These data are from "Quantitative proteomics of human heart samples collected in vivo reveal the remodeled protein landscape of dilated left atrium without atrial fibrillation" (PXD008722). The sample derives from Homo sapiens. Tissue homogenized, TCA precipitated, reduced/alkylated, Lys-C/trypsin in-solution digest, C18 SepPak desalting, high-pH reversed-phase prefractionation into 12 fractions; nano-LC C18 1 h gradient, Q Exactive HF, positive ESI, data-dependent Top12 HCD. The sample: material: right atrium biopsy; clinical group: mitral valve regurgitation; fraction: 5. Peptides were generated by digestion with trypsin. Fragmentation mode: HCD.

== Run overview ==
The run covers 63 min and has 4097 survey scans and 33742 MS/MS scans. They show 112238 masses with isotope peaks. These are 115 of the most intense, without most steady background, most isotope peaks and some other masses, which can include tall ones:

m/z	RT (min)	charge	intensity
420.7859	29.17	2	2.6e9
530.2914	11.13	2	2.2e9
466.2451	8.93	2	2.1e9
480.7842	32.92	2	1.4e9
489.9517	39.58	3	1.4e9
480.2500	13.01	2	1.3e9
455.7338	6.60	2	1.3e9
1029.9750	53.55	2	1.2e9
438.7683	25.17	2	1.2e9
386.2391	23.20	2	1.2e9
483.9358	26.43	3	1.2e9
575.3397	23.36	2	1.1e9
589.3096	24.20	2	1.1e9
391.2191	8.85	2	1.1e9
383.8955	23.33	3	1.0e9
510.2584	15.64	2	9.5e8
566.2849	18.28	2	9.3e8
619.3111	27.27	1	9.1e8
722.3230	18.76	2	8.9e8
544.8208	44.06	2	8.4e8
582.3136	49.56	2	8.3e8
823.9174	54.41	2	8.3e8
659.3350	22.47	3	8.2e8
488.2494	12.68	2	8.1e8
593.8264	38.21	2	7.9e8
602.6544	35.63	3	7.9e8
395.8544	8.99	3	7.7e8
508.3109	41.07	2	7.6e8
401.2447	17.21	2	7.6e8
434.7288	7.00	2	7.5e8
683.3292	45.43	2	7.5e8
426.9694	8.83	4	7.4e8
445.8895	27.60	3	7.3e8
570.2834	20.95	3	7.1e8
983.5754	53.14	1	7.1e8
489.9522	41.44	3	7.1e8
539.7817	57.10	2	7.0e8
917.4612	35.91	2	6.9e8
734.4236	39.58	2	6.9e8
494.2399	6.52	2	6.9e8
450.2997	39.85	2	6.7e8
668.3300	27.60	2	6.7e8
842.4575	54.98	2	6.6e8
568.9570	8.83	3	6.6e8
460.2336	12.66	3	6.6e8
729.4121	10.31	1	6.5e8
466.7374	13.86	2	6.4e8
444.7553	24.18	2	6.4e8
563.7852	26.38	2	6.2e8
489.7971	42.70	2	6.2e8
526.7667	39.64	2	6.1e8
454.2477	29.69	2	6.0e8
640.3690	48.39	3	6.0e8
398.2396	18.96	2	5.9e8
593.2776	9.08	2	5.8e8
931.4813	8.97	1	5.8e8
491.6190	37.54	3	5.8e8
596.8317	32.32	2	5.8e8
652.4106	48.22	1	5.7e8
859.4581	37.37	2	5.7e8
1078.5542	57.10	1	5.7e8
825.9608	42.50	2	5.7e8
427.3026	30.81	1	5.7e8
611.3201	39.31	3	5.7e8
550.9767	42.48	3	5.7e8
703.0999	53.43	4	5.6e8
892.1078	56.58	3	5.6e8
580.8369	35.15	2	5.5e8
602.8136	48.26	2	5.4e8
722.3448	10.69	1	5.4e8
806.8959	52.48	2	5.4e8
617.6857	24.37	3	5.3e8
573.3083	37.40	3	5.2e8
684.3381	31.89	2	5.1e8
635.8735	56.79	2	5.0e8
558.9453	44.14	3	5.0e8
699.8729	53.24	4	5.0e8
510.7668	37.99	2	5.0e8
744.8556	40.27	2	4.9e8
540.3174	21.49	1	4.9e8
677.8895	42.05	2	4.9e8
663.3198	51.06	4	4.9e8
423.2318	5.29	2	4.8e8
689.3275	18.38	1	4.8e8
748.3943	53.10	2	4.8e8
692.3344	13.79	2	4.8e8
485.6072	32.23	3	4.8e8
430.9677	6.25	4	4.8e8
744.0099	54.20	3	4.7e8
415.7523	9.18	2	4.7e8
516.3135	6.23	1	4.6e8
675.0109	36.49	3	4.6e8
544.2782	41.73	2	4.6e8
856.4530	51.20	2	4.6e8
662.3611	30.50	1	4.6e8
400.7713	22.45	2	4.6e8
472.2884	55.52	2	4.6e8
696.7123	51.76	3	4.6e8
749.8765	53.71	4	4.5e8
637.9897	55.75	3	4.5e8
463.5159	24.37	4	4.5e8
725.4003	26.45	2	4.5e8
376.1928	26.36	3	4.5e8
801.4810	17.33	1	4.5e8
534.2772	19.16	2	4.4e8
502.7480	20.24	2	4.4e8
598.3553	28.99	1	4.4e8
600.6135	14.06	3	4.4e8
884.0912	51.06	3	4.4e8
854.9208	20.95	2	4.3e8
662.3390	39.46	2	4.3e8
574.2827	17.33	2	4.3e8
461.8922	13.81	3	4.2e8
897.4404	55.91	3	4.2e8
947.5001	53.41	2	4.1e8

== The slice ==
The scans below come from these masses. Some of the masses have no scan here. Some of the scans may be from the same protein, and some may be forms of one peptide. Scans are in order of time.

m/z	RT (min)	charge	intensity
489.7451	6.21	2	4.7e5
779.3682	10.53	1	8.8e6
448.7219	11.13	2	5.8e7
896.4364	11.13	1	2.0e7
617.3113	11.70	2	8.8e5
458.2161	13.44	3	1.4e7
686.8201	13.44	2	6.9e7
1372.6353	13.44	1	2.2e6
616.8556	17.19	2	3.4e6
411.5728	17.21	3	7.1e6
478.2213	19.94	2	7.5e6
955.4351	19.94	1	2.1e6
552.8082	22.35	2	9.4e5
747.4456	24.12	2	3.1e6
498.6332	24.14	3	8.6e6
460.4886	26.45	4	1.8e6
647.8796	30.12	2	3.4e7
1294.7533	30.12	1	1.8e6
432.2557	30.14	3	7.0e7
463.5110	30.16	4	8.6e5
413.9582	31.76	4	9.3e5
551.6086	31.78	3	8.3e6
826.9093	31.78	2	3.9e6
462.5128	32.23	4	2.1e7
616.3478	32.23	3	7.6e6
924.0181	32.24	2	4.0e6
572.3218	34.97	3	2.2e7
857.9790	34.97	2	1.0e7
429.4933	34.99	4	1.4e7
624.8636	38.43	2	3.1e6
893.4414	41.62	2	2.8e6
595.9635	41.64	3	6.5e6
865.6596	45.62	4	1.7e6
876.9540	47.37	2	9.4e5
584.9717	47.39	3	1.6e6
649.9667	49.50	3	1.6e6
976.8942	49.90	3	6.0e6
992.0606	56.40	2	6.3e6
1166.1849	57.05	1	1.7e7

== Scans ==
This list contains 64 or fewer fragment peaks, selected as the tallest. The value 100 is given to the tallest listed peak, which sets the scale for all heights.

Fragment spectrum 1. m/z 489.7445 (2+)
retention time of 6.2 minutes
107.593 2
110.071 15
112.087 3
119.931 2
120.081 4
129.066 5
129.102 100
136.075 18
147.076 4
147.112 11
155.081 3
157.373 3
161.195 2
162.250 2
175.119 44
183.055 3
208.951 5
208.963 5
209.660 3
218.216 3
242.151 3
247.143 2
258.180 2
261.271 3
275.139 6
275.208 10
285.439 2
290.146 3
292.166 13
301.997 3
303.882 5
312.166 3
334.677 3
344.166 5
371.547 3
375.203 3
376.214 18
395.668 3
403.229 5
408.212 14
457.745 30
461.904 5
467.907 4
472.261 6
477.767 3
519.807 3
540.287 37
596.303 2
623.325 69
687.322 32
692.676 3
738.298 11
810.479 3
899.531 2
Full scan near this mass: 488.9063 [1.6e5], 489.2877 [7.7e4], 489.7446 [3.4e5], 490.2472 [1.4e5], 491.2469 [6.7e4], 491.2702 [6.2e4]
Ion assignments:
y1 175.119
y2 290.146
y3 403.229
y4 540.287
y5 687.322
y5++ 344.166
y6++ 408.212
b2 292.166
y5-CH4SO 623.325
y5-CH4SO++ 312.166
y6-CH4SO++ 376.214
b2-NH3 275.139
b3-CH4SO 375.203
p-CH4SO++ 457.745
Imm-H 110.071
Imm-R-NH3 112.087
Imm-Y 136.075
Proposed peptide: YKM[Oxidation]HIDR (99%)
Protein: Myomesin-1 (MYOM1, P52179)

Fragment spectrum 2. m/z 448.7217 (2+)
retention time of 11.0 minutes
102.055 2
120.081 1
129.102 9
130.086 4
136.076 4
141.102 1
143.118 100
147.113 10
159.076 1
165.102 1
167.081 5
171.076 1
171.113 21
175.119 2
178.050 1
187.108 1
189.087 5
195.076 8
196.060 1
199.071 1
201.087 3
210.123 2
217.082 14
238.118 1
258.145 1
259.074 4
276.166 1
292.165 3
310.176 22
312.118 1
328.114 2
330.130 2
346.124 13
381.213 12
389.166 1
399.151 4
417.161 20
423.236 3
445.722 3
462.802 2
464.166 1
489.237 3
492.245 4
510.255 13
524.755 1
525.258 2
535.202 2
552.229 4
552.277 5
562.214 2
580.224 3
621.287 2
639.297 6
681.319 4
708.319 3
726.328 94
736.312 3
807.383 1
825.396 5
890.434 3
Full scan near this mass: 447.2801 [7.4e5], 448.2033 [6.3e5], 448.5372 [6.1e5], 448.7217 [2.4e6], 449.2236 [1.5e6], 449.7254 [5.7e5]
Ion assignments:
y1 147.113
y2 310.176
y3 381.213
y4 510.255
y5 639.297
y6 726.328
y7 825.396
b2 171.113
b3 258.145
y1-H2O 129.102
y1-NH3 130.086
y2-H2O 292.165
y4-H2O 492.245
y5-H2O 621.287
y6-H2O 708.319
y7-H2O 807.383
a2 143.118
int VS 187.108
int SE-CO 189.087
int SE-H2O 199.071
int EA 201.087
int SE 217.082
int EEA-H2O 312.118
int SEE-H2O 328.114
int EEA 330.130
int SEE 346.124
int SEEA 417.161
Imm-E 102.055
Imm-Y 136.076
Proposed peptide: AVSEEAYK (99%)
Protein: Myomesin-1 (MYOM1, P52179)

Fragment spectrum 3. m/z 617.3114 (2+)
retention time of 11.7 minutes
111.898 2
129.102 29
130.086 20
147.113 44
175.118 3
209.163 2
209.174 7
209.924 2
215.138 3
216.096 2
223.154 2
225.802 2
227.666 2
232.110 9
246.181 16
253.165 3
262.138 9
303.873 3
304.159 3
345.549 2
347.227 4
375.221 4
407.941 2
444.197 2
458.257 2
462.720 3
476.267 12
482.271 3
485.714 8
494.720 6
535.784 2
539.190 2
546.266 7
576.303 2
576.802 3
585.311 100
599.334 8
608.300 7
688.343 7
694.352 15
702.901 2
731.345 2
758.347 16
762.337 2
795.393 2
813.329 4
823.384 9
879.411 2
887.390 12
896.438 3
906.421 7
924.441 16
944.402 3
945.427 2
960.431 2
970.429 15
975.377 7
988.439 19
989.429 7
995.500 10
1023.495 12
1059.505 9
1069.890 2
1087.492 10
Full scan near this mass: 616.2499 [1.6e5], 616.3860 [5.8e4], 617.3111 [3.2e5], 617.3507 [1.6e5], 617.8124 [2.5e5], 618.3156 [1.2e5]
Ion assignments:
y1 147.113
y2 246.181
y3 347.227
y4 476.267
y6 688.343
b4 546.266
b6 758.347
b7 887.390
b7++ 444.197
b8 988.439
b8++ 494.720
b9 1087.492
y1-H2O 129.102
y1-NH3 130.086
y4-H2O 458.257
b2-NH3 253.165
b4-CH4SO 482.271
b7-CH4SO 823.384
b8-CH4SO 924.441
b8-H2O 970.429
b8-H2O++ 485.714
a9 1059.505
p-CH4SO++ 585.311
p-H2O++ 608.300
Proposed peptide: IRM[Oxidation]EPDETVK (99%)
Protein: UV excision repair protein RAD23 homolog A (RAD23A, P54725)

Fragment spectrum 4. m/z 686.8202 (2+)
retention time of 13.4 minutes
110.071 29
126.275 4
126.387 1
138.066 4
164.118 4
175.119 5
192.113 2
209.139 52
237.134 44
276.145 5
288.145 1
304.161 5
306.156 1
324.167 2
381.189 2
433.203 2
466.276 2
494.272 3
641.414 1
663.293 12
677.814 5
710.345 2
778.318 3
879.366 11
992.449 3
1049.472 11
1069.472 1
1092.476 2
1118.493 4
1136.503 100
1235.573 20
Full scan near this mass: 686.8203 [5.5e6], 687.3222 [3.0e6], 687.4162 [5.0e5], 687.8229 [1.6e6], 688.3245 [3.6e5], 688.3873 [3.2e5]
Ion assignments:
y1 175.119
y2 304.161
y3 433.203
y5 663.293
y6 778.318
y7 879.366
y8 992.449
y9 1049.472
y10 1136.503
y11 1235.573
b2 237.134
b3 324.167
b4 381.189
b5 494.272
b7 710.345
b10 1069.472
y10-H2O 1118.493
b3-H2O 306.156
a2 209.139
a5 466.276
p-H2O++ 677.814
Imm-H 110.071
Proposed peptide: HVSGITDTEEER (99%)
Protein: Myomesin-1 (MYOM1, P52179)

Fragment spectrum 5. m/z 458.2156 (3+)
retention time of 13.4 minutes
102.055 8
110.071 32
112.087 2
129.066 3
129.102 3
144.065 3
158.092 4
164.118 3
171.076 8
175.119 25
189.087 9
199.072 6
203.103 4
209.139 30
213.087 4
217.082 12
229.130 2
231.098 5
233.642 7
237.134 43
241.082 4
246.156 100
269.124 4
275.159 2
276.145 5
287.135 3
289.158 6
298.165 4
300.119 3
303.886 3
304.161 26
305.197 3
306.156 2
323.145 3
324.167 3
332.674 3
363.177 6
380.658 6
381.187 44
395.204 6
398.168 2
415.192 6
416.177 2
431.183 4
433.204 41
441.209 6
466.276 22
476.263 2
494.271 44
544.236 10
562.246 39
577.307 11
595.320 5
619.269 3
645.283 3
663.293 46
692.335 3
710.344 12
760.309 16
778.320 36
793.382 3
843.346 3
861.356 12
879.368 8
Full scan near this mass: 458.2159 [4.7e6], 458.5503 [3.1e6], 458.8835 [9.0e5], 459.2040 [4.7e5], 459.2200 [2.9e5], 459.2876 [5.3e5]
The same neutral mass as scan 4, in a different charge state and at about the same time. Shared peaks include scan 4's b5, b7, y1, y2, y3, y5, y6 and y7.
Ion assignments:
y1 175.119
y2 304.161
y3 433.204
y4 562.246
y5 663.293
y6 778.320
y7 879.368
b2 237.134
b3 324.167
b4 381.187
b5 494.271
b6 595.320
b6++ 298.165
b7 710.344
y1-NH3 158.092
y2-NH3 287.135
y3-H2O 415.192
y3-NH3 416.177
y4-H2O 544.236
y5-H2O 645.283
y5-H2O++ 323.145
y6-H2O 760.309
y6-H2O++ 380.658
y7-H2O 861.356
y7-H2O++ 431.183
b3-H2O 306.156
b4-H2O 363.177
b5-H2O 476.263
b6-H2O 577.307
b6-H2O++ 289.158
b7-H2O 692.335
b8-H2O 793.382
a2 209.139
a5 466.276
int TD-CO 189.087
int TD-H2O 199.072
int TE-CO 203.103
int TE-H2O 213.087
int TD 217.082
int TE 231.098
Imm-E 102.055
Imm-H 110.071
Imm-R-NH3 112.087
Proposed peptide: HVSGITDTEEER (99%)
Protein: Myomesin-1 (MYOM1, P52179)

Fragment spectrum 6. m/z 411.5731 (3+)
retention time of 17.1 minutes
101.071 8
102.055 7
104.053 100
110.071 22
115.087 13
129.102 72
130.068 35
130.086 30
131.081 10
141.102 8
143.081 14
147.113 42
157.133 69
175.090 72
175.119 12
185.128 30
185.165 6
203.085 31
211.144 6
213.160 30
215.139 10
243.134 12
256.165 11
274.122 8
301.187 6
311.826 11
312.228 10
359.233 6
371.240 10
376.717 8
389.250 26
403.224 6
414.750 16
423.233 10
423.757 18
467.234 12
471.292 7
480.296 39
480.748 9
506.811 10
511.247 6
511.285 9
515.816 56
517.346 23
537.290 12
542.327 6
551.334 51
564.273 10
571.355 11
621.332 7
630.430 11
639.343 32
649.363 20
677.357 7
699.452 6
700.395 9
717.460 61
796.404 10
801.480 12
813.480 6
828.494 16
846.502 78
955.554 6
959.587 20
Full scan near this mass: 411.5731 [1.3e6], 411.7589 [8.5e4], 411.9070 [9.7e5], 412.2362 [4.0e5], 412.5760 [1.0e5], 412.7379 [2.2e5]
Ion assignments:
y1 147.113
y4 389.250
y5 517.346
y6 630.430
y7 717.460
y7++ 359.233
y8 846.502
y8++ 423.757
y9 959.587
y9++ 480.296
y10++ 515.816
y11++ 551.334
b2 203.085
b3 274.122
y1-H2O 129.102
y1-NH3 130.086
y4-H2O 371.240
y7-H2O 699.452
y8-H2O 828.494
y8-H2O++ 414.750
y9-H2O++ 471.292
y10-H2O++ 506.811
y11-H2O++ 542.327
a2 175.090
int AA-CO 115.087
int AA 143.081
int AL-CO 157.133
int AL 185.128
int LE-CO 215.139
int LE 243.134
int AAL 256.165
Imm-E 102.055
Imm-M 104.053
Proposed peptide: MAALESLKGGKK (99%)
Protein: Myomesin-1 (MYOM1, P52179)

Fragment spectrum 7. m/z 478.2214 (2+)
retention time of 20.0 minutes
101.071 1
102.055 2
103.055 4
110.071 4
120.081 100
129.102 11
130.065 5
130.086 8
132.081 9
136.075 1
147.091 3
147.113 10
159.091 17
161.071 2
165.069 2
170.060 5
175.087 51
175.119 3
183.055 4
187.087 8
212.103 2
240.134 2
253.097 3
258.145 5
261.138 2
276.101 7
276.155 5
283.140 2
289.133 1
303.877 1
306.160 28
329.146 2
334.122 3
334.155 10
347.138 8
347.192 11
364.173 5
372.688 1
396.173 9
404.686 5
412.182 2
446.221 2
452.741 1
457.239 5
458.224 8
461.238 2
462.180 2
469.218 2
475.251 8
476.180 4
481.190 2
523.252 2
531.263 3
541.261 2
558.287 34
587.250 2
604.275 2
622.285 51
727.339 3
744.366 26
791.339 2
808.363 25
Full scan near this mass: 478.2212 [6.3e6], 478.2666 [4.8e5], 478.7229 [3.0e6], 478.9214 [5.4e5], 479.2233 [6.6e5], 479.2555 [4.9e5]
Ion assignments:
y1 147.113
y2 276.155
y3 347.192
y4 475.251
y5 622.285
y6 808.363
y6++ 404.686
b2 334.155
b3 481.190
y1-H2O 129.102
y1-NH3 130.086
y2-H2O 258.145
y4-H2O 457.239
y4-NH3 458.224
y5-CH4SO 558.287
y5-H2O 604.275
y6-CH4SO 744.366
y6-NH3 791.339
y6-CH4SO++ 372.688
y6-NH3++ 396.173
a2 306.160
p-CH4SO++ 446.221
p-H2O++ 469.218
int M[Oxidation]Q 276.101
int QAE 329.146
int WM[Oxidation] 334.122
int M[Oxidation]QA 347.138
int WM[Oxidation]Q 462.180
int M[Oxidation]QAE 476.180
Imm-Q 101.071
Imm-E 102.055
Imm-F 120.081
Imm-W 159.091
Proposed peptide: FWM[Oxidation]QAEK (99%)
Protein: Myomesin-1 (MYOM1, P52179)

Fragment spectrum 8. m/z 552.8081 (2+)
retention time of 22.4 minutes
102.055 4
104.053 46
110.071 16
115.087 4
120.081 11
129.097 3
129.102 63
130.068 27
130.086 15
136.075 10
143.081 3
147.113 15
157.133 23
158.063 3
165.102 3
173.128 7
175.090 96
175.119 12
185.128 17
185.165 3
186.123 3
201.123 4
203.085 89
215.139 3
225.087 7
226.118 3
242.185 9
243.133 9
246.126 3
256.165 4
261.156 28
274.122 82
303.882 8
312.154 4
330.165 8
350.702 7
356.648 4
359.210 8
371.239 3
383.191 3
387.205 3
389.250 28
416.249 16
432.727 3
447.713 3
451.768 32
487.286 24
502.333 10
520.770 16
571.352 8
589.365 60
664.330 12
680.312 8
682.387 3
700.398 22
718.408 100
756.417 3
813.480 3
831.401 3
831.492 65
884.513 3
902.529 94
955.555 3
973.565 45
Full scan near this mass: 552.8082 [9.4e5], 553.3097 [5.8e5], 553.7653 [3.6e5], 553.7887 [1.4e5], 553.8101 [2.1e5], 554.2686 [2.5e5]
Compared with scan 6, the neutral mass is about 128.10 Da lighter. Recurring here: scan 6's b2, b3 and y1. Shifted by that mass: scan 6's y4 to 261.156 (y3 here), y5 to 389.250 (y4 here), y6 to 502.333 (y5 here), y7 to 589.365 (y6 here), y8 to 718.408 (y7 here).
Ion assignments:
y1 147.113
y3 261.156
y4 389.250
y5 502.333
y6 589.365
y7 718.408
y8 831.492
y8++ 416.249
y9 902.529
y9++ 451.768
y10 973.565
y10++ 487.286
b2 203.085
b3 274.122
b4 387.205
y1-H2O 129.102
y1-NH3 130.086
y2-H2O 186.123
y4-H2O 371.239
y6-H2O 571.352
y7-H2O 700.398
y7-H2O++ 350.702
y8-H2O 813.480
y9-H2O 884.513
y10-H2O 955.555
a2 175.090
a3 246.126
a4 359.210
int AA-CO 115.087
int AA 143.081
int AL-CO 157.133
int SL-CO 173.128
int AL 185.128
int SL 201.123
int LE-CO 215.139
int LK 242.185
int LE 243.133
int AAL 256.165
int LES-H2O 312.154
int LES 330.165
Imm-E 102.055
Imm-M 104.053
Proposed peptide: MAALESLKGGK (99%)
Protein: Myomesin-1 (MYOM1, P52179)

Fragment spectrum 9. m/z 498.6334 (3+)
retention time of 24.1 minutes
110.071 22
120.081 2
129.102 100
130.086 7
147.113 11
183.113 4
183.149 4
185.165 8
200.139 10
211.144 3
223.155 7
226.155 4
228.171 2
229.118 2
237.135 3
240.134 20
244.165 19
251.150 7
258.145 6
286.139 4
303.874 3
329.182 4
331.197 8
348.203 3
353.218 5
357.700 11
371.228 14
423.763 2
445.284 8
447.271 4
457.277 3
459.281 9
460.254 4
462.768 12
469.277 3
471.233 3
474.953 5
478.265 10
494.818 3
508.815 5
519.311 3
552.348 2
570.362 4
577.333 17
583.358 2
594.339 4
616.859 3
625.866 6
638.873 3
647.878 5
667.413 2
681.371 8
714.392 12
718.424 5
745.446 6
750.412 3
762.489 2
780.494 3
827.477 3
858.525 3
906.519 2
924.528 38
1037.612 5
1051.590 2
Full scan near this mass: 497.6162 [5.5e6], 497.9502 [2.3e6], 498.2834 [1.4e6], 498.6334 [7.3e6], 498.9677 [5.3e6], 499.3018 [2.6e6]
Ion assignments:
y1 147.113
y2 244.165
y3 331.197
y4 478.265
y5 577.333
y6 714.392
y6++ 357.700
y7 827.477
y8 924.528
y8++ 462.768
y9 1037.612
y9++ 519.311
y10++ 583.358
y11++ 647.878
y12+++ 474.953
b2 200.139
b3 329.182
b4 457.277
b5 570.362
b6 667.413
b7 780.494
b8++ 459.281
b9++ 508.815
b11++ 625.866
y1-H2O 129.102
y1-NH3 130.086
y2-H2O 226.155
y4-H2O 460.254
y8-H2O 906.519
y11-H2O++ 638.873
b2-NH3 183.113
b5-H2O 552.348
b7-H2O 762.489
b11-H2O++ 616.859
int IP-CO 183.149
int IP 211.144
int LH-CO 223.155
int HV 237.135
int KE-H2O 240.134
int LH 251.150
int KE 258.145
int PLH 348.203
int EKI-H2O 353.218
int EKI 371.228
int PLHV 447.271
int HVFS 471.233
int PLHVF 594.339
int PLHVFS 681.371
Imm-H 110.071
Imm-F 120.081
Proposed peptide: AKEKIPLHVFSPK (99%)
Protein: Isoform 2 of PDZ and LIM domain protein 5 (PDLIM5, Q96HC4-2) (or a close relative)

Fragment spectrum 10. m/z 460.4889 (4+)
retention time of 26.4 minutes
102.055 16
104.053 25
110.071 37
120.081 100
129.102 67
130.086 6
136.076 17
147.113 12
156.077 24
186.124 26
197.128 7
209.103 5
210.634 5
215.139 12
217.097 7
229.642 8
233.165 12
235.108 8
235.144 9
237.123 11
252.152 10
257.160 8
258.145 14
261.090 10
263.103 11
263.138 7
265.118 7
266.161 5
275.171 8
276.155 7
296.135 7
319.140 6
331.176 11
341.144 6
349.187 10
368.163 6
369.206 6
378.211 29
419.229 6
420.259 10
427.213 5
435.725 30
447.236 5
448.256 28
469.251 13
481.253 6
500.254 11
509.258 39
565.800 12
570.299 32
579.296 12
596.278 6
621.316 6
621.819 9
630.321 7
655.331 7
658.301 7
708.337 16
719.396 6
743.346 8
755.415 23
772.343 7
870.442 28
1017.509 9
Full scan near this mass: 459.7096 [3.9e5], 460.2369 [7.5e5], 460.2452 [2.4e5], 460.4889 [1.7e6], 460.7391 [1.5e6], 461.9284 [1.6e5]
Ion assignments:
y1 147.113
y2 275.171
y4 469.251
y5 570.299
y7 755.415
y7++ 378.211
y8 870.442
y8++ 435.725
y9 1017.509
y9++ 509.258
y10++ 565.800
y11++ 630.321
b2 186.124
b3 349.187
b4 448.256
b5 579.296
b6 708.337
y1-H2O 129.102
y1-NH3 130.086
y2-H2O 257.160
y2-NH3 258.145
y7-H2O++ 369.206
y8-NH3++ 427.213
y9-H2O++ 500.254
y11-H2O++ 621.316
b3-H2O 331.176
a4 420.259
int FD-CO 235.108
int YV-CO 235.144
int ME 261.090
int FD 263.103
int YV 263.138
int TGH 296.135
Imm-E 102.055
Imm-M 104.053
Imm-H 110.071
Imm-F 120.081
Imm-Y 136.076
y11-H2O++ isotope 621.819
Proposed peptide: GKYVMELFDGKTGHQK isolated at M+1 (99%)
Protein: Myomesin-1 (MYOM1, P52179)

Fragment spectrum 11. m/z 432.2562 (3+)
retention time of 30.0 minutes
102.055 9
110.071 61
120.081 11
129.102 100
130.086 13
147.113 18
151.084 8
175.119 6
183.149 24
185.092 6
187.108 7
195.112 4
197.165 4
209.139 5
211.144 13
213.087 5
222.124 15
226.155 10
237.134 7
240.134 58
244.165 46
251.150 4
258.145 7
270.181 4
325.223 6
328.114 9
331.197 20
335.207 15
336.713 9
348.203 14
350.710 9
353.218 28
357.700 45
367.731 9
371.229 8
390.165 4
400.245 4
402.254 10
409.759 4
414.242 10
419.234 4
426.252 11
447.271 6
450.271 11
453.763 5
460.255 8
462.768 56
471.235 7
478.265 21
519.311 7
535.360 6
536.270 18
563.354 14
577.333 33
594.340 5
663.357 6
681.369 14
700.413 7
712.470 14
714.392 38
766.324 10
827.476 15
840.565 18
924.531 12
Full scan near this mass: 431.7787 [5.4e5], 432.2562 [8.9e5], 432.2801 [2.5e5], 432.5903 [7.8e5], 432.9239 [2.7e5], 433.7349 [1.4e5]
Compared with scan 9, the neutral mass is about 199.13 Da lighter. The peaks in common include that scan's y4, y5, y6, y6++, y7, y8, y8++ and y9++. Moved by the same mass: scan 9's b4 to 258.145 (b2 here), b5 to 371.229 (b3 here).
Ion assignments:
y1 147.113
y2 244.165
y3 331.197
y4 478.265
y5 577.333
y6 714.392
y6++ 357.700
y7 827.476
y7++ 414.242
y8 924.531
y8++ 462.768
y9++ 519.311
b2 258.145
b3 371.229
y1-H2O 129.102
y1-NH3 130.086
y2-H2O 226.155
y4-H2O 460.255
y8-H2O++ 453.763
b2-H2O 240.134
b3-H2O 353.218
b4-H2O 450.271
b5-H2O 563.354
b6-H2O 700.413
b6-H2O++ 350.710
b7-H2O++ 400.245
a1 102.055
p-H2O+++ 426.252
int IP-CO 183.149
int SP 185.092
int HV-CO 209.139
int IP 211.144
int HV 237.134
int LH 251.150
int PLH 348.203
int PLHV 447.271
int HVFS 471.235
int PLHVF 594.340
int PLHVFS 681.369
Imm-H 110.071
Imm-F 120.081
Proposed peptide: EKIPLHVFSPK (99%)
Protein: Isoform 2 of PDZ and LIM domain protein 5 (PDLIM5, Q96HC4-2) (or a close relative)

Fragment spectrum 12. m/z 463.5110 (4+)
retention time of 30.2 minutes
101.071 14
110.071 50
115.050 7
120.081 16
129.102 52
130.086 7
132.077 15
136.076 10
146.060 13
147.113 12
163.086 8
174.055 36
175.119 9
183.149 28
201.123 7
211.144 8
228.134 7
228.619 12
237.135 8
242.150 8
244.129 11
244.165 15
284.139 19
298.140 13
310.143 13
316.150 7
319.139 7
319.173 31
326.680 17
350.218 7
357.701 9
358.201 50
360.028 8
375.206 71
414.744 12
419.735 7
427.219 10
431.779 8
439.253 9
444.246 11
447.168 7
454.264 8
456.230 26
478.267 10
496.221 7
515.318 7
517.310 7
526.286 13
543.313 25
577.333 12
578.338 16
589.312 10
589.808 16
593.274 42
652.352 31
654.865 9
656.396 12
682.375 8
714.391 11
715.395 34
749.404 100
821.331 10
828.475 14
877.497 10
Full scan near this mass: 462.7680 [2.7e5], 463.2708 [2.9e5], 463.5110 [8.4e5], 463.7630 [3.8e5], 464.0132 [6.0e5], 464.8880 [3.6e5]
Ion assignments:
y1 175.119
y3 319.173
y4 456.230
y4++ 228.619
y6 652.352
y6++ 326.680
y7 749.404
y7++ 375.206
y8 877.497
y8++ 439.253
y11++ 654.865
b2 244.129
b4 444.246
b5 543.313
b6 656.396
y10-H2O++ 589.312
y10-NH3++ 589.808
b4-NH3 427.219
b5-NH3 526.286
a5 515.318
int SL 201.123
int VH 237.135
int LQ 242.150
int DSL-H2O 298.140
int DSL 316.150
int QW[Trp->Kynurenin] 319.139
Imm-Q 101.071
Imm-H 110.071
Proposed peptide: KDSLVLQW[Trp->Kynurenin]KPPVHSGR (90%)
Protein: Myomesin-1 (MYOM1, P52179)

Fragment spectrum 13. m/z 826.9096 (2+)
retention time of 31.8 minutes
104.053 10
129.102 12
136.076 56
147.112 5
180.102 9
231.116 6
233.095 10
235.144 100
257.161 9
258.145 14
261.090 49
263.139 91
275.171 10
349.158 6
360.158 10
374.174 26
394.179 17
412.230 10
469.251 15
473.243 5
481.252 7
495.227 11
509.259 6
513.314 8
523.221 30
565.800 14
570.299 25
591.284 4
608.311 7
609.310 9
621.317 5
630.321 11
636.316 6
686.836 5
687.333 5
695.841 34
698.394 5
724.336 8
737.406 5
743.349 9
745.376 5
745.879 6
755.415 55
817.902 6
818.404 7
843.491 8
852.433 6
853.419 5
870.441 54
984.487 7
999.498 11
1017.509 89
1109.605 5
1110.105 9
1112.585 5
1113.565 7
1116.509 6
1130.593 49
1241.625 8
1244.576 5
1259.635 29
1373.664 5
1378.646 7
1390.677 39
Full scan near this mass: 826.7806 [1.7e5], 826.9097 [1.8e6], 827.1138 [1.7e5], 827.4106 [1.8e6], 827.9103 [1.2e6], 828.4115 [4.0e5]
Ion assignments:
y1 147.112
y2 275.171
y3 412.230
y4 469.251
y5 570.299
y6 698.394
y7 755.415
y8 870.441
y9 1017.509
y9++ 509.259
y10 1130.593
y10++ 565.800
y11 1259.635
y11++ 630.321
y12 1390.677
y12++ 695.841
y13++ 745.376
b2 263.139
b3 394.179
b4 523.221
b12 1378.646
y1-H2O 129.102
y2-H2O 257.161
y2-NH3 258.145
y7-H2O 737.406
y8-H2O 852.433
y8-NH3 853.419
y9-H2O 999.498
y10-H2O 1112.585
y10-NH3 1113.565
y11-H2O 1241.625
y11-H2O++ 621.317
y12-H2O++ 686.836
y12-NH3++ 687.333
a2 235.144
a4 495.227
p-H2O++ 817.902
int VM 231.116
int ME-CO 233.095
int ME 261.090
int VME 360.158
int MEL 374.174
int VMEL 473.243
Imm-M 104.053
Imm-Y 136.076
y13++ isotope 745.879
p-H2O++ isotope 818.404
Proposed peptide: YVMELFDGKTGHQK (99%)
Protein: Myomesin-1 (MYOM1, P52179)

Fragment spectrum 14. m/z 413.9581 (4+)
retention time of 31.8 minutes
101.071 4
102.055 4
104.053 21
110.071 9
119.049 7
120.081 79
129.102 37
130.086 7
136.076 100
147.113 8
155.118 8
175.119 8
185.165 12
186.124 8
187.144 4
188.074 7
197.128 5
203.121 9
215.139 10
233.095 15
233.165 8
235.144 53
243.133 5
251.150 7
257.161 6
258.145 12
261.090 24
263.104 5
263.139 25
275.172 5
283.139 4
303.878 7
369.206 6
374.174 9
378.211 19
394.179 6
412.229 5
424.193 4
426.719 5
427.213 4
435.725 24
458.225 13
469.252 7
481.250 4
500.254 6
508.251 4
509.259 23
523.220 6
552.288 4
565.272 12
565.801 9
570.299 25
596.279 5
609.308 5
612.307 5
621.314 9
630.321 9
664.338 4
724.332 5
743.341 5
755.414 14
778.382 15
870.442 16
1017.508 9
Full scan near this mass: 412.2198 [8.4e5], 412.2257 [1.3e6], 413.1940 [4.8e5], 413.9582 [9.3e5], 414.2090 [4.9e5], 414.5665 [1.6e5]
Same neutral mass as scan 13, in a different charge state and at about the same time. Shared peaks include that scan's y4, y5, y7, y8, y9, y9++, y10++ and y11++.
Ion assignments:
y1 147.113
y2 275.172
y3 412.229
y4 469.252
y5 570.299
y7 755.414
y7++ 378.211
y8 870.442
y8++ 435.725
y9 1017.508
y9++ 509.259
y10++ 565.801
y11++ 630.321
b2 263.139
b3 394.179
b4 523.220
y1-H2O 129.102
y1-NH3 130.086
y2-H2O 257.161
y2-NH3 258.145
y5-H2O 552.288
y7-H2O++ 369.206
y8-H2O++ 426.719
y8-NH3++ 427.213
y9-H2O++ 500.254
y11-H2O++ 621.314
a2 235.144
int GK 186.124
int EL-CO 215.139
int ME-CO 233.095
int EL 243.133
int ME 261.090
int FD 263.104
int MEL 374.174
int TGHQ 424.193
Imm-Q 101.071
Imm-E 102.055
Imm-M 104.053
Imm-H 110.071
Imm-F 120.081
Imm-Y 136.076
Proposed peptide: YVMELFDGKTGHQK (99%)
Protein: Myomesin-1 (MYOM1, P52179)
Likely also present: LVLHNVGFADR [z=3] - y1 175.119, y4 508.251, y5 565.272, y6 664.338, y7 778.382

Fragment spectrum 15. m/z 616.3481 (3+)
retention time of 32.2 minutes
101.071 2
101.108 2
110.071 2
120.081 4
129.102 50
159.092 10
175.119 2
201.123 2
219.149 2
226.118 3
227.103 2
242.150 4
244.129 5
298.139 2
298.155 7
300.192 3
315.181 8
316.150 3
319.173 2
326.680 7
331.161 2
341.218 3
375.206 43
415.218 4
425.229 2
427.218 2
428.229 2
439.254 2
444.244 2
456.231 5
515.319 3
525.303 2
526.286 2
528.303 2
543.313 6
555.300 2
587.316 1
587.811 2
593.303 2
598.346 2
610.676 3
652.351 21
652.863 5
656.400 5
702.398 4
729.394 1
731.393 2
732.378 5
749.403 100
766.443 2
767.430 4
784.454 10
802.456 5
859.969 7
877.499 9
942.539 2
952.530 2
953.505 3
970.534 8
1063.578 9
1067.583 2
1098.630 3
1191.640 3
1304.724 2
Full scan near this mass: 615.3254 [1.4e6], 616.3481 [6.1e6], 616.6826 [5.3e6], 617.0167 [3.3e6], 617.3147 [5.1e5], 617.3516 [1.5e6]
Relative to scan 12, the neutral mass is about 3.99 Da lighter. Shared peaks include that scan's y3, y4, y6, y6++, y7, y7++, y8 and y8++. Shifted by that mass, divided by the ion's charge: that scan's y11++ to 652.863.
Ion assignments:
y1 175.119
y3 319.173
y4 456.231
y5 555.300
y6 652.351
y6++ 326.680
y7 749.403
y7++ 375.206
y8 877.499
y8++ 439.254
y9 1063.578
y10 1191.640
y11 1304.724
y11++ 652.863
y12++ 702.398
y14++ 802.456
y15++ 859.969
b2 244.129
b3 331.161
b4 444.244
b5 543.313
b6 656.400
b7 784.454
b8 970.534
b9 1098.630
b10++ 598.346
y7-H2O 731.393
y7-NH3 732.378
y10-H2O++ 587.316
y10-NH3++ 587.811
b2-H2O 226.118
b2-NH3 227.103
b4-NH3 427.218
b5-H2O 525.303
b5-NH3 526.286
b7-H2O 766.443
b7-NH3 767.430
b8-H2O 952.530
b8-NH3 953.505
a1 101.108
a5 515.319
a8 942.539
p-NH3+++ 610.676
int SL 201.123
int LQ 242.150
int DSL-H2O 298.139
int SLV 300.192
int WK 315.181
int DSL 316.150
int VLQ 341.218
int DSLV 415.218
int LQW 428.229
Imm-Q 101.071
Imm-H 110.071
Imm-W 159.092
Proposed peptide: KDSLVLQWKPPVHSGR (99%)
Protein: Myomesin-1 (MYOM1, P52179)

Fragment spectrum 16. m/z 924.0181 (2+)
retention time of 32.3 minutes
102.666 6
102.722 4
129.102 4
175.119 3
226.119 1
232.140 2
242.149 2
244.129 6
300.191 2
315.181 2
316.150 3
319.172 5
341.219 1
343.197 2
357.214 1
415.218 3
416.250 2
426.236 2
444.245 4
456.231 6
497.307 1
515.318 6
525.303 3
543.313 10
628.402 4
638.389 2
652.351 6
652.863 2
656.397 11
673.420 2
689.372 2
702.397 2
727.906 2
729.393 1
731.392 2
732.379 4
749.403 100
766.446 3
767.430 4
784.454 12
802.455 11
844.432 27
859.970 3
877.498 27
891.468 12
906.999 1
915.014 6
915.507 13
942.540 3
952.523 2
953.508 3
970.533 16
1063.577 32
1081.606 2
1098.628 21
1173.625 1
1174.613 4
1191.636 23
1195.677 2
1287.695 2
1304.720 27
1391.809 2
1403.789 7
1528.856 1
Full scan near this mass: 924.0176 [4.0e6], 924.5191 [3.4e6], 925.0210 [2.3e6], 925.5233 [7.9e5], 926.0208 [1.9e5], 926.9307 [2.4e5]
The same neutral mass as scan 15, in a different charge state and at about the same time. Recurring here: that scan's y8, y9, y10, y11, y11++, y12++, y14++ and y15++.
Ion assignments:
y1 175.119
y2 232.140
y3 319.172
y4 456.231
y6 652.351
y7 749.403
y8 877.498
y9 1063.577
y10 1191.636
y11 1304.720
y11++ 652.863
y12 1403.789
y12++ 702.397
y14++ 802.455
y15++ 859.970
b2 244.129
b4 444.245
b5 543.313
b6 656.397
b7 784.454
b8 970.533
b9 1098.628
b10 1195.677
b12 1391.809
b13 1528.856
y7-H2O 731.392
y7-NH3 732.379
y10-H2O 1173.625
y10-NH3 1174.613
y11-NH3 1287.695
b2-H2O 226.119
b4-H2O 426.236
b5-H2O 525.303
b6-H2O 638.389
b7-H2O 766.446
b7-NH3 767.430
b8-H2O 952.523
b8-NH3 953.508
b9-NH3 1081.606
a4 416.250
a5 515.318
a6 628.402
a8 942.540
p-H2O++ 915.014
p-NH3++ 915.507
int LQ 242.149
int SLV 300.191
int WK 315.181
int DSL 316.150
int VLQ 341.219
int DSLV 415.218
Proposed peptide: KDSLVLQWKPPVHSGR (99%)
Protein: Myomesin-1 (MYOM1, P52179)

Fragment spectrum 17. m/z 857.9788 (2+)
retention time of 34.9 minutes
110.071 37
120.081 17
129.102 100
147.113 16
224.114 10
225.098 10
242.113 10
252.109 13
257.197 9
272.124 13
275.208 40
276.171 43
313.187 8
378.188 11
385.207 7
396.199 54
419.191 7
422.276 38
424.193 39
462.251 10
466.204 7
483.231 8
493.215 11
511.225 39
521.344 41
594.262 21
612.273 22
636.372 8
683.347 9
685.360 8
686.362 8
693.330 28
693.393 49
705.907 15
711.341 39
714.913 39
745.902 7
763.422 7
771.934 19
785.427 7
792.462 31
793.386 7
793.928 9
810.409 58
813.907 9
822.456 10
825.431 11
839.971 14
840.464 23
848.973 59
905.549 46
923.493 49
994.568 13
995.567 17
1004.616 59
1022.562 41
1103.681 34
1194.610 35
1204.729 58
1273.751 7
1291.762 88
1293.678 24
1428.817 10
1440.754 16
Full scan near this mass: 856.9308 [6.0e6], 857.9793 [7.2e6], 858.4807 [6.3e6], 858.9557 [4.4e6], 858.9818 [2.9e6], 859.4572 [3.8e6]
Ion assignments:
y1 147.113
y2 275.208
y3 422.276
y4 521.344
y5 636.372
y6 693.393
y7 792.462
y8 905.549
y9 1004.616
y10 1103.681
y11 1204.729
y12 1291.762
y13 1428.817
y13++ 714.913
y14++ 771.934
y15++ 822.456
b4 424.193
b5 511.225
b6 612.273
b7 711.341
b8 810.409
b9 923.493
b9++ 462.251
b10 1022.562
b12 1194.610
b13 1293.678
b14 1440.754
y1-H2O 129.102
y2-H2O 257.197
y12-H2O 1273.751
y13-H2O++ 705.907
y14-NH3++ 763.422
b5-H2O 493.215
b6-H2O 594.262
b7-H2O 693.330
b8-NH3 793.386
a4 396.199
a5 483.231
a7 683.347
a10 994.568
p-H2O++ 848.973
int NH-CO 224.114
int HS 225.098
int NH 252.109
int VGD 272.124
int FK 276.171
int LVGD 385.207
int GDVF 419.191
Imm-H 110.071
Imm-F 120.081
Proposed peptide: ATNHSTVVLVGDVFKK (99%)
Protein: Myomesin-1 (MYOM1, P52179)

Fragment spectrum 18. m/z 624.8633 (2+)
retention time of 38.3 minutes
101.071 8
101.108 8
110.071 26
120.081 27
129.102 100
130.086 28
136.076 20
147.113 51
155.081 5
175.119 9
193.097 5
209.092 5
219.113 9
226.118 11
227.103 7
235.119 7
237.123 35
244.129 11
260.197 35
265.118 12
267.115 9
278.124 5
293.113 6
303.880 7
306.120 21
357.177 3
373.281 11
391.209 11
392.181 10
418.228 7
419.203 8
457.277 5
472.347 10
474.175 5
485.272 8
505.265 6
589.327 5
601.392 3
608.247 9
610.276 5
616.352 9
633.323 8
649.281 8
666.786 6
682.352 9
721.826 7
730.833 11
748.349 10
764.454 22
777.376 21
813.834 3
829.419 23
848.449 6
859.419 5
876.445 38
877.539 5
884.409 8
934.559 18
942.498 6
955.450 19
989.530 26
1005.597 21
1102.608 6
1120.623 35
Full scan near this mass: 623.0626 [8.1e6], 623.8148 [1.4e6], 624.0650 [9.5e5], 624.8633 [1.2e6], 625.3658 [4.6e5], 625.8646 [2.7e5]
Ion assignments:
y1 147.113
y2 260.197
y3 373.281
y4 472.347
y5 601.392
y6 764.454
y7 877.539
y8 934.559
y9 1005.597
y10 1120.623
b2 244.129
b5 485.272
b7 777.376
b8 876.445
b9 989.530
b10 1102.608
y1-H2O 129.102
y1-NH3 130.086
b2-H2O 226.118
b2-NH3 227.103
b8-NH3 859.419
a1 101.108
a5 457.277
a8 848.449
p-NH3++ 616.352
int YE-CO 265.118
int YE 293.113
int DAGI 357.177
int YEV 392.181
int IYEV 505.265
Imm-Y 136.076
Proposed peptide: KDAGIYEVILK (99%)
Protein: Myomesin-1 (MYOM1, P52179)

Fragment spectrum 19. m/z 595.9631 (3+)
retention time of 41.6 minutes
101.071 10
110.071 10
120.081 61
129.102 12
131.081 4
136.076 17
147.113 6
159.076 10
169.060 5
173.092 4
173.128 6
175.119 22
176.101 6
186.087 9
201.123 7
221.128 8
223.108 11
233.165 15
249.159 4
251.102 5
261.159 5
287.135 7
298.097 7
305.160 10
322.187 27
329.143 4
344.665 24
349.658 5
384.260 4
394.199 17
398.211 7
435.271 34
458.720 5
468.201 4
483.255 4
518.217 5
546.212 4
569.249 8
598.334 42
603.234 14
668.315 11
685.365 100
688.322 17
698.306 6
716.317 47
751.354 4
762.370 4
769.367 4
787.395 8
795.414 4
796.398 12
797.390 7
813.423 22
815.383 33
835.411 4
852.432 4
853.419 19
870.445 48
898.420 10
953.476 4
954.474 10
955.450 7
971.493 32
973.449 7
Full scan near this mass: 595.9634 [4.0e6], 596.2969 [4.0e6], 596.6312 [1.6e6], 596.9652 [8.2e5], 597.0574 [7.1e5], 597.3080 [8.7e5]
Ion assignments:
y1 175.119
y2 322.187
y3 435.271
y4 598.334
y5 685.365
y6 813.423
y7 870.445
y8 971.493
b4 546.212
b5 603.234
b6 716.317
b7 815.383
b8++ 458.720
b9 973.449
y2-NH3 305.160
y6-H2O 795.414
y6-NH3 796.398
y6-H2O++ 398.211
y7-H2O 852.432
y7-NH3 853.419
y8-H2O 953.476
y8-NH3 954.474
b6-H2O 698.306
b6-H2O++ 349.658
b8-H2O 898.420
b9-H2O 955.450
a2 221.128
a4 518.217
a6 688.322
a7 787.395
int TG-CO 131.081
int TG 159.076
int VT-CO 173.128
int GQ 186.087
int VT 201.123
int SY-CO 223.108
int IF-CO 233.165
int SY 251.102
int IF 261.159
int TGQ 287.135
int C[Carbamidomethyl]H 298.097
int C[Carbamidomethyl]HGL 468.201
Imm-Q 101.071
Imm-H 110.071
Imm-F 120.081
Imm-Y 136.076
Proposed peptide: FTC[Carbamidomethyl]HGLVTGQSYIFR (99%)
Protein: Myomesin-1 (MYOM1, P52179)

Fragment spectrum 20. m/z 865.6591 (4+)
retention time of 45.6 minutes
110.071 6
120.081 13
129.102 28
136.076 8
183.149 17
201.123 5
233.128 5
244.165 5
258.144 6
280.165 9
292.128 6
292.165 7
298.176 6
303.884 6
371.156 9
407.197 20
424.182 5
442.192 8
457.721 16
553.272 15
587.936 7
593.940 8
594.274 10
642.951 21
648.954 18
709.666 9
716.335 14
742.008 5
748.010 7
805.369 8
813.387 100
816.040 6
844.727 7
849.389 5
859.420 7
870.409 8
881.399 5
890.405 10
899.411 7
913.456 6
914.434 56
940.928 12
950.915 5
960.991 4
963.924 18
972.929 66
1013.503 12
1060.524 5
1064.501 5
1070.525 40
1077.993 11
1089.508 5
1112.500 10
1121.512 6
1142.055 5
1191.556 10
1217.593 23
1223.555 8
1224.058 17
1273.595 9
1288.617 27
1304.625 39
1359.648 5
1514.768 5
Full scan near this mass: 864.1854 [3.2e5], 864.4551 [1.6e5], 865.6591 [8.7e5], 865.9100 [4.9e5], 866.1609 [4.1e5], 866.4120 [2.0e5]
Ion assignments:
y5 553.272
y6 716.335
y7 813.387
y7++ 407.197
y8 914.434
y8++ 457.721
y9 1013.503
y10 1070.525
y11 1217.593
y12 1304.625
y14 1514.768
b2 292.165
b14++ 805.369
b16++ 899.411
b17++ 972.929
b17+++ 648.954
b19++ 1077.993
b20++ 1121.512
b20+++ 748.010
b22++ 1223.555
b22+++ 816.040
b16-H2O++ 890.405
b17-H2O++ 963.924
b20-H2O++ 1112.500
int LS 201.123
int GVT 258.144
int PLS-H2O 280.165
int SFG 292.128
int PLS 298.176
Imm-H 110.071
Imm-F 120.081
Imm-Y 136.076
b22++ isotope 1224.058
Proposed peptide: YKGEFDETRFHAGASTM[Oxidation]PLSFGVTPYGYASR isolated at M+1 (90%)
Protein: Myomesin-1 (MYOM1, P52179)

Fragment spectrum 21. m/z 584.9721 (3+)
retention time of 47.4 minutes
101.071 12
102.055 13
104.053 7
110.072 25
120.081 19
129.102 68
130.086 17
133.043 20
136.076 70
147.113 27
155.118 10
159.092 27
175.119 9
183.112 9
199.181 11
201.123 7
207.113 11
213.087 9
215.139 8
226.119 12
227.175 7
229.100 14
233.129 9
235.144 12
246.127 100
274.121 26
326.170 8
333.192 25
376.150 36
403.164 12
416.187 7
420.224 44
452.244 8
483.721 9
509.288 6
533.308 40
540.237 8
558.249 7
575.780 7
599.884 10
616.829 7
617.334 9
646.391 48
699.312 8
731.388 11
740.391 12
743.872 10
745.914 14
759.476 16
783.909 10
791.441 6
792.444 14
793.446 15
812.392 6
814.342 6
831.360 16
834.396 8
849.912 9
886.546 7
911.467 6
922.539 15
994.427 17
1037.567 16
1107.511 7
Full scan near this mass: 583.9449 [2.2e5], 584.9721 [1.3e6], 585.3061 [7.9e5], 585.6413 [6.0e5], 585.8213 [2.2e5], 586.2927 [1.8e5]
Ion assignments:
y1 147.113
y2 333.192
y3 420.224
y4 533.308
y5 646.391
y6 759.476
y7 922.539
y8 1037.567
y12++ 740.391
b2 274.121
b3 403.164
b7 831.360
b7++ 416.187
b8 994.427
b9 1107.511
y1-H2O 129.102
y1-NH3 130.086
y12-H2O++ 731.388
b6-NH3 699.312
b7-NH3 814.342
a1 133.043
a2 246.127
int IS-H2O 183.112
int II-CO 199.181
int IS 201.123
int II 227.175
Imm-E 102.055
Imm-Y 136.076
Imm-W 159.092
Proposed peptide: C[Carbamidomethyl]LEANKDYIIISWK (99%)
Protein: Myomesin-1 (MYOM1, P52179)

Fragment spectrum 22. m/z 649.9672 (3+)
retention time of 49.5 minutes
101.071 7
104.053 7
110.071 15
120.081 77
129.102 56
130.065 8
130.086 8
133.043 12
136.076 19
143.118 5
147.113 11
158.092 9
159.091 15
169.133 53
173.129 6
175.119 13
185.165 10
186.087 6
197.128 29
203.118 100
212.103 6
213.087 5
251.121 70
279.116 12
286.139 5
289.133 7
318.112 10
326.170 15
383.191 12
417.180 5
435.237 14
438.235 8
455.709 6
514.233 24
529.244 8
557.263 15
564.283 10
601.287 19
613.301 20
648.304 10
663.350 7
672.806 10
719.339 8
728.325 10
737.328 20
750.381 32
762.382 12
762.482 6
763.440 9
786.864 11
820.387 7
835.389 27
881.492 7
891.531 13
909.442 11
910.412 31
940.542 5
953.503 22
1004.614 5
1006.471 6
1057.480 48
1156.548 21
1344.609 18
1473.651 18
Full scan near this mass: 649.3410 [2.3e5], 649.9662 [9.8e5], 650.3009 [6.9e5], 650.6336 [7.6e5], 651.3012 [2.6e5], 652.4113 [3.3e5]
Ion assignments:
y1 147.113
y3 435.237
y4 564.283
y5 663.350
y6 750.381
y7 910.412
y7++ 455.709
y8 1057.480
y8++ 529.244
y9 1156.548
y11 1344.609
y11++ 672.806
y12 1473.651
y12++ 737.328
y13++ 786.864
y14++ 835.389
y14+++ 557.263
b2 279.116
y1-H2O 129.102
y1-NH3 130.086
y12-H2O++ 728.325
a2 251.121
int PV-CO 169.133
int PV 197.128
int VEG 286.139
int C[Carbamidomethyl]K 289.133
int EGM 318.112
int PVE 326.170
int PVEG 383.191
int VEGM 417.180
int PVEGM 514.233
int PVEGMV 613.301
Imm-M 104.053
Imm-F 120.081
Imm-C(cam) 133.043
Proposed peptide: FMPVEGMVFC[Carbamidomethyl]SVEC[Carbamidomethyl]KK (99%)
Protein: Testin (TES, Q9UGI8)

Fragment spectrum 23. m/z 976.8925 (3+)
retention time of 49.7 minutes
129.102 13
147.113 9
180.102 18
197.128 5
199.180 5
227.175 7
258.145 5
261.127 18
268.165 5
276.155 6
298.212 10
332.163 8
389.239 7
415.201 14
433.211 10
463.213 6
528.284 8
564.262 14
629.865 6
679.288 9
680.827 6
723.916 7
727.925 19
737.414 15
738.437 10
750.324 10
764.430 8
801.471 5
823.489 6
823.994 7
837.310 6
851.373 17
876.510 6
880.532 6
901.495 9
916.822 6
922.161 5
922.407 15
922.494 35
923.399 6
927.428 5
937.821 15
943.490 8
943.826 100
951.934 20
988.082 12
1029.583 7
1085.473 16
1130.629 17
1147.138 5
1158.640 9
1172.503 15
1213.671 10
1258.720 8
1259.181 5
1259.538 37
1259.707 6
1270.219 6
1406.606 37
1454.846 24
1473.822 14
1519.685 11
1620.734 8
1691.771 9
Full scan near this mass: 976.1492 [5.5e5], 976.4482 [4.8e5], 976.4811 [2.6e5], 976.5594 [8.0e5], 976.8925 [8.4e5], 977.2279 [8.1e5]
Ion assignments:
y1 147.113
y2 276.155
y3 389.239
y7 801.471
y10 1130.629
y11 1258.720
y11++ 629.865
y13 1454.846
y13++ 727.925
y16++ 876.510
y20++ 1147.138
y22++ 1259.181
b2 227.175
b3 298.212
b7 764.430
b8 901.495
b9 1029.583
b13 1473.822
b13++ 737.414
b22++ 1213.671
b23++ 1270.219
y1-H2O 129.102
y2-H2O 258.145
b10-H2O 1158.640
a2 199.180
Proposed peptide: LLALSHEHKFPTVPVKSELAVEILEK isolated at M+1 (99%)
Protein: Myomesin-1 (MYOM1, P52179)

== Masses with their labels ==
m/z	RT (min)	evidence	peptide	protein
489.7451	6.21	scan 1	YKM[Oxidation]HIDR	MYOM1
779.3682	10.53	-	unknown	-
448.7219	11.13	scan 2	AVSEEAYK	MYOM1
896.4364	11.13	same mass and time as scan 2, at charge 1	AVSEEAYK	MYOM1
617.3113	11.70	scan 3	IRM[Oxidation]EPDETVK	RAD23A
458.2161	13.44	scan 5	HVSGITDTEEER	MYOM1
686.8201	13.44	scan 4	HVSGITDTEEER	MYOM1
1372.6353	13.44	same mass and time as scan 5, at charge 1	HVSGITDTEEER	MYOM1
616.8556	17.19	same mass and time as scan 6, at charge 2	MAALESLKGGKK	MYOM1
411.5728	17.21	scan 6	MAALESLKGGKK	MYOM1
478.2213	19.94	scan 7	FWM[Oxidation]QAEK	MYOM1
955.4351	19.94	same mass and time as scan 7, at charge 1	FWM[Oxidation]QAEK	MYOM1
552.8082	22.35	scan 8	MAALESLKGGK	MYOM1
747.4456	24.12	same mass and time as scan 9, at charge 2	AKEKIPLHVFSPK	PDLIM5 (or a close relative)
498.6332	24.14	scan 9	AKEKIPLHVFSPK	PDLIM5 (or a close relative)
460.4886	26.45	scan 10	GKYVMELFDGKTGHQK isolated at M+1	MYOM1
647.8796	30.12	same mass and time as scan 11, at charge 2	EKIPLHVFSPK	PDLIM5 (or a close relative)
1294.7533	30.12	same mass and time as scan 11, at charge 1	EKIPLHVFSPK	PDLIM5 (or a close relative)
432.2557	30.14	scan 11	EKIPLHVFSPK	PDLIM5 (or a close relative)
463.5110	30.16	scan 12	KDSLVLQW[Trp->Kynurenin]KPPVHSGR	MYOM1
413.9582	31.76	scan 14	YVMELFDGKTGHQK	MYOM1
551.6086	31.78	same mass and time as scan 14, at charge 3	YVMELFDGKTGHQK	MYOM1
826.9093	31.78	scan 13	YVMELFDGKTGHQK	MYOM1
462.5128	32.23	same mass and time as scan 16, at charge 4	KDSLVLQWKPPVHSGR	MYOM1
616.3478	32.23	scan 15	KDSLVLQWKPPVHSGR	MYOM1
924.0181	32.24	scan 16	KDSLVLQWKPPVHSGR	MYOM1
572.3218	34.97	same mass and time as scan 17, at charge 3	ATNHSTVVLVGDVFKK	MYOM1
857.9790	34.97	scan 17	ATNHSTVVLVGDVFKK	MYOM1
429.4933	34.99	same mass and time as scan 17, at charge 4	ATNHSTVVLVGDVFKK	MYOM1
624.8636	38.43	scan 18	KDAGIYEVILK	MYOM1
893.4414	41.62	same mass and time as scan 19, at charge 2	FTC[Carbamidomethyl]HGLVTGQSYIFR	MYOM1
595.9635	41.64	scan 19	FTC[Carbamidomethyl]HGLVTGQSYIFR	MYOM1
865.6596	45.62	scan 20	YKGEFDETRFHAGASTM[Oxidation]PLSFGVTPYGYASR isolated at M+1	MYOM1
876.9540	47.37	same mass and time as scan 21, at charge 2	C[Carbamidomethyl]LEANKDYIIISWK	MYOM1
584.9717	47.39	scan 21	C[Carbamidomethyl]LEANKDYIIISWK	MYOM1
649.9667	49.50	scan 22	FMPVEGMVFC[Carbamidomethyl]SVEC[Carbamidomethyl]KK	TES
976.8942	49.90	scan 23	LLALSHEHKFPTVPVKSELAVEILEK isolated at M+1	MYOM1
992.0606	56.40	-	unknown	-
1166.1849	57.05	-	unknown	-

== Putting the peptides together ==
- Scans 1, 2, 4, 5, 6, 7, 8, 10, 12, 13, 14, 15, 16, 17, 18, 19, 20, 21 and 23: 15 peptides of Myomesin-1 (MYOM1, P52179). These scans cover residues 147-158, 372-402, 518-531, 796-810, 990-997, 1052-1067, 1232-1257, 1262-1268, 1290-1296, 1325-1340, 1421-1431, 1527-1542 and 1672-1683 of its 1685 residues.
- Scans 9 and 11: 2 peptides of Isoform 2 of PDZ and LIM domain protein 5 (PDLIM5, Q96HC4-2). These scans cover residues 203-215 of its 234 residues. Each could also come from a close relative.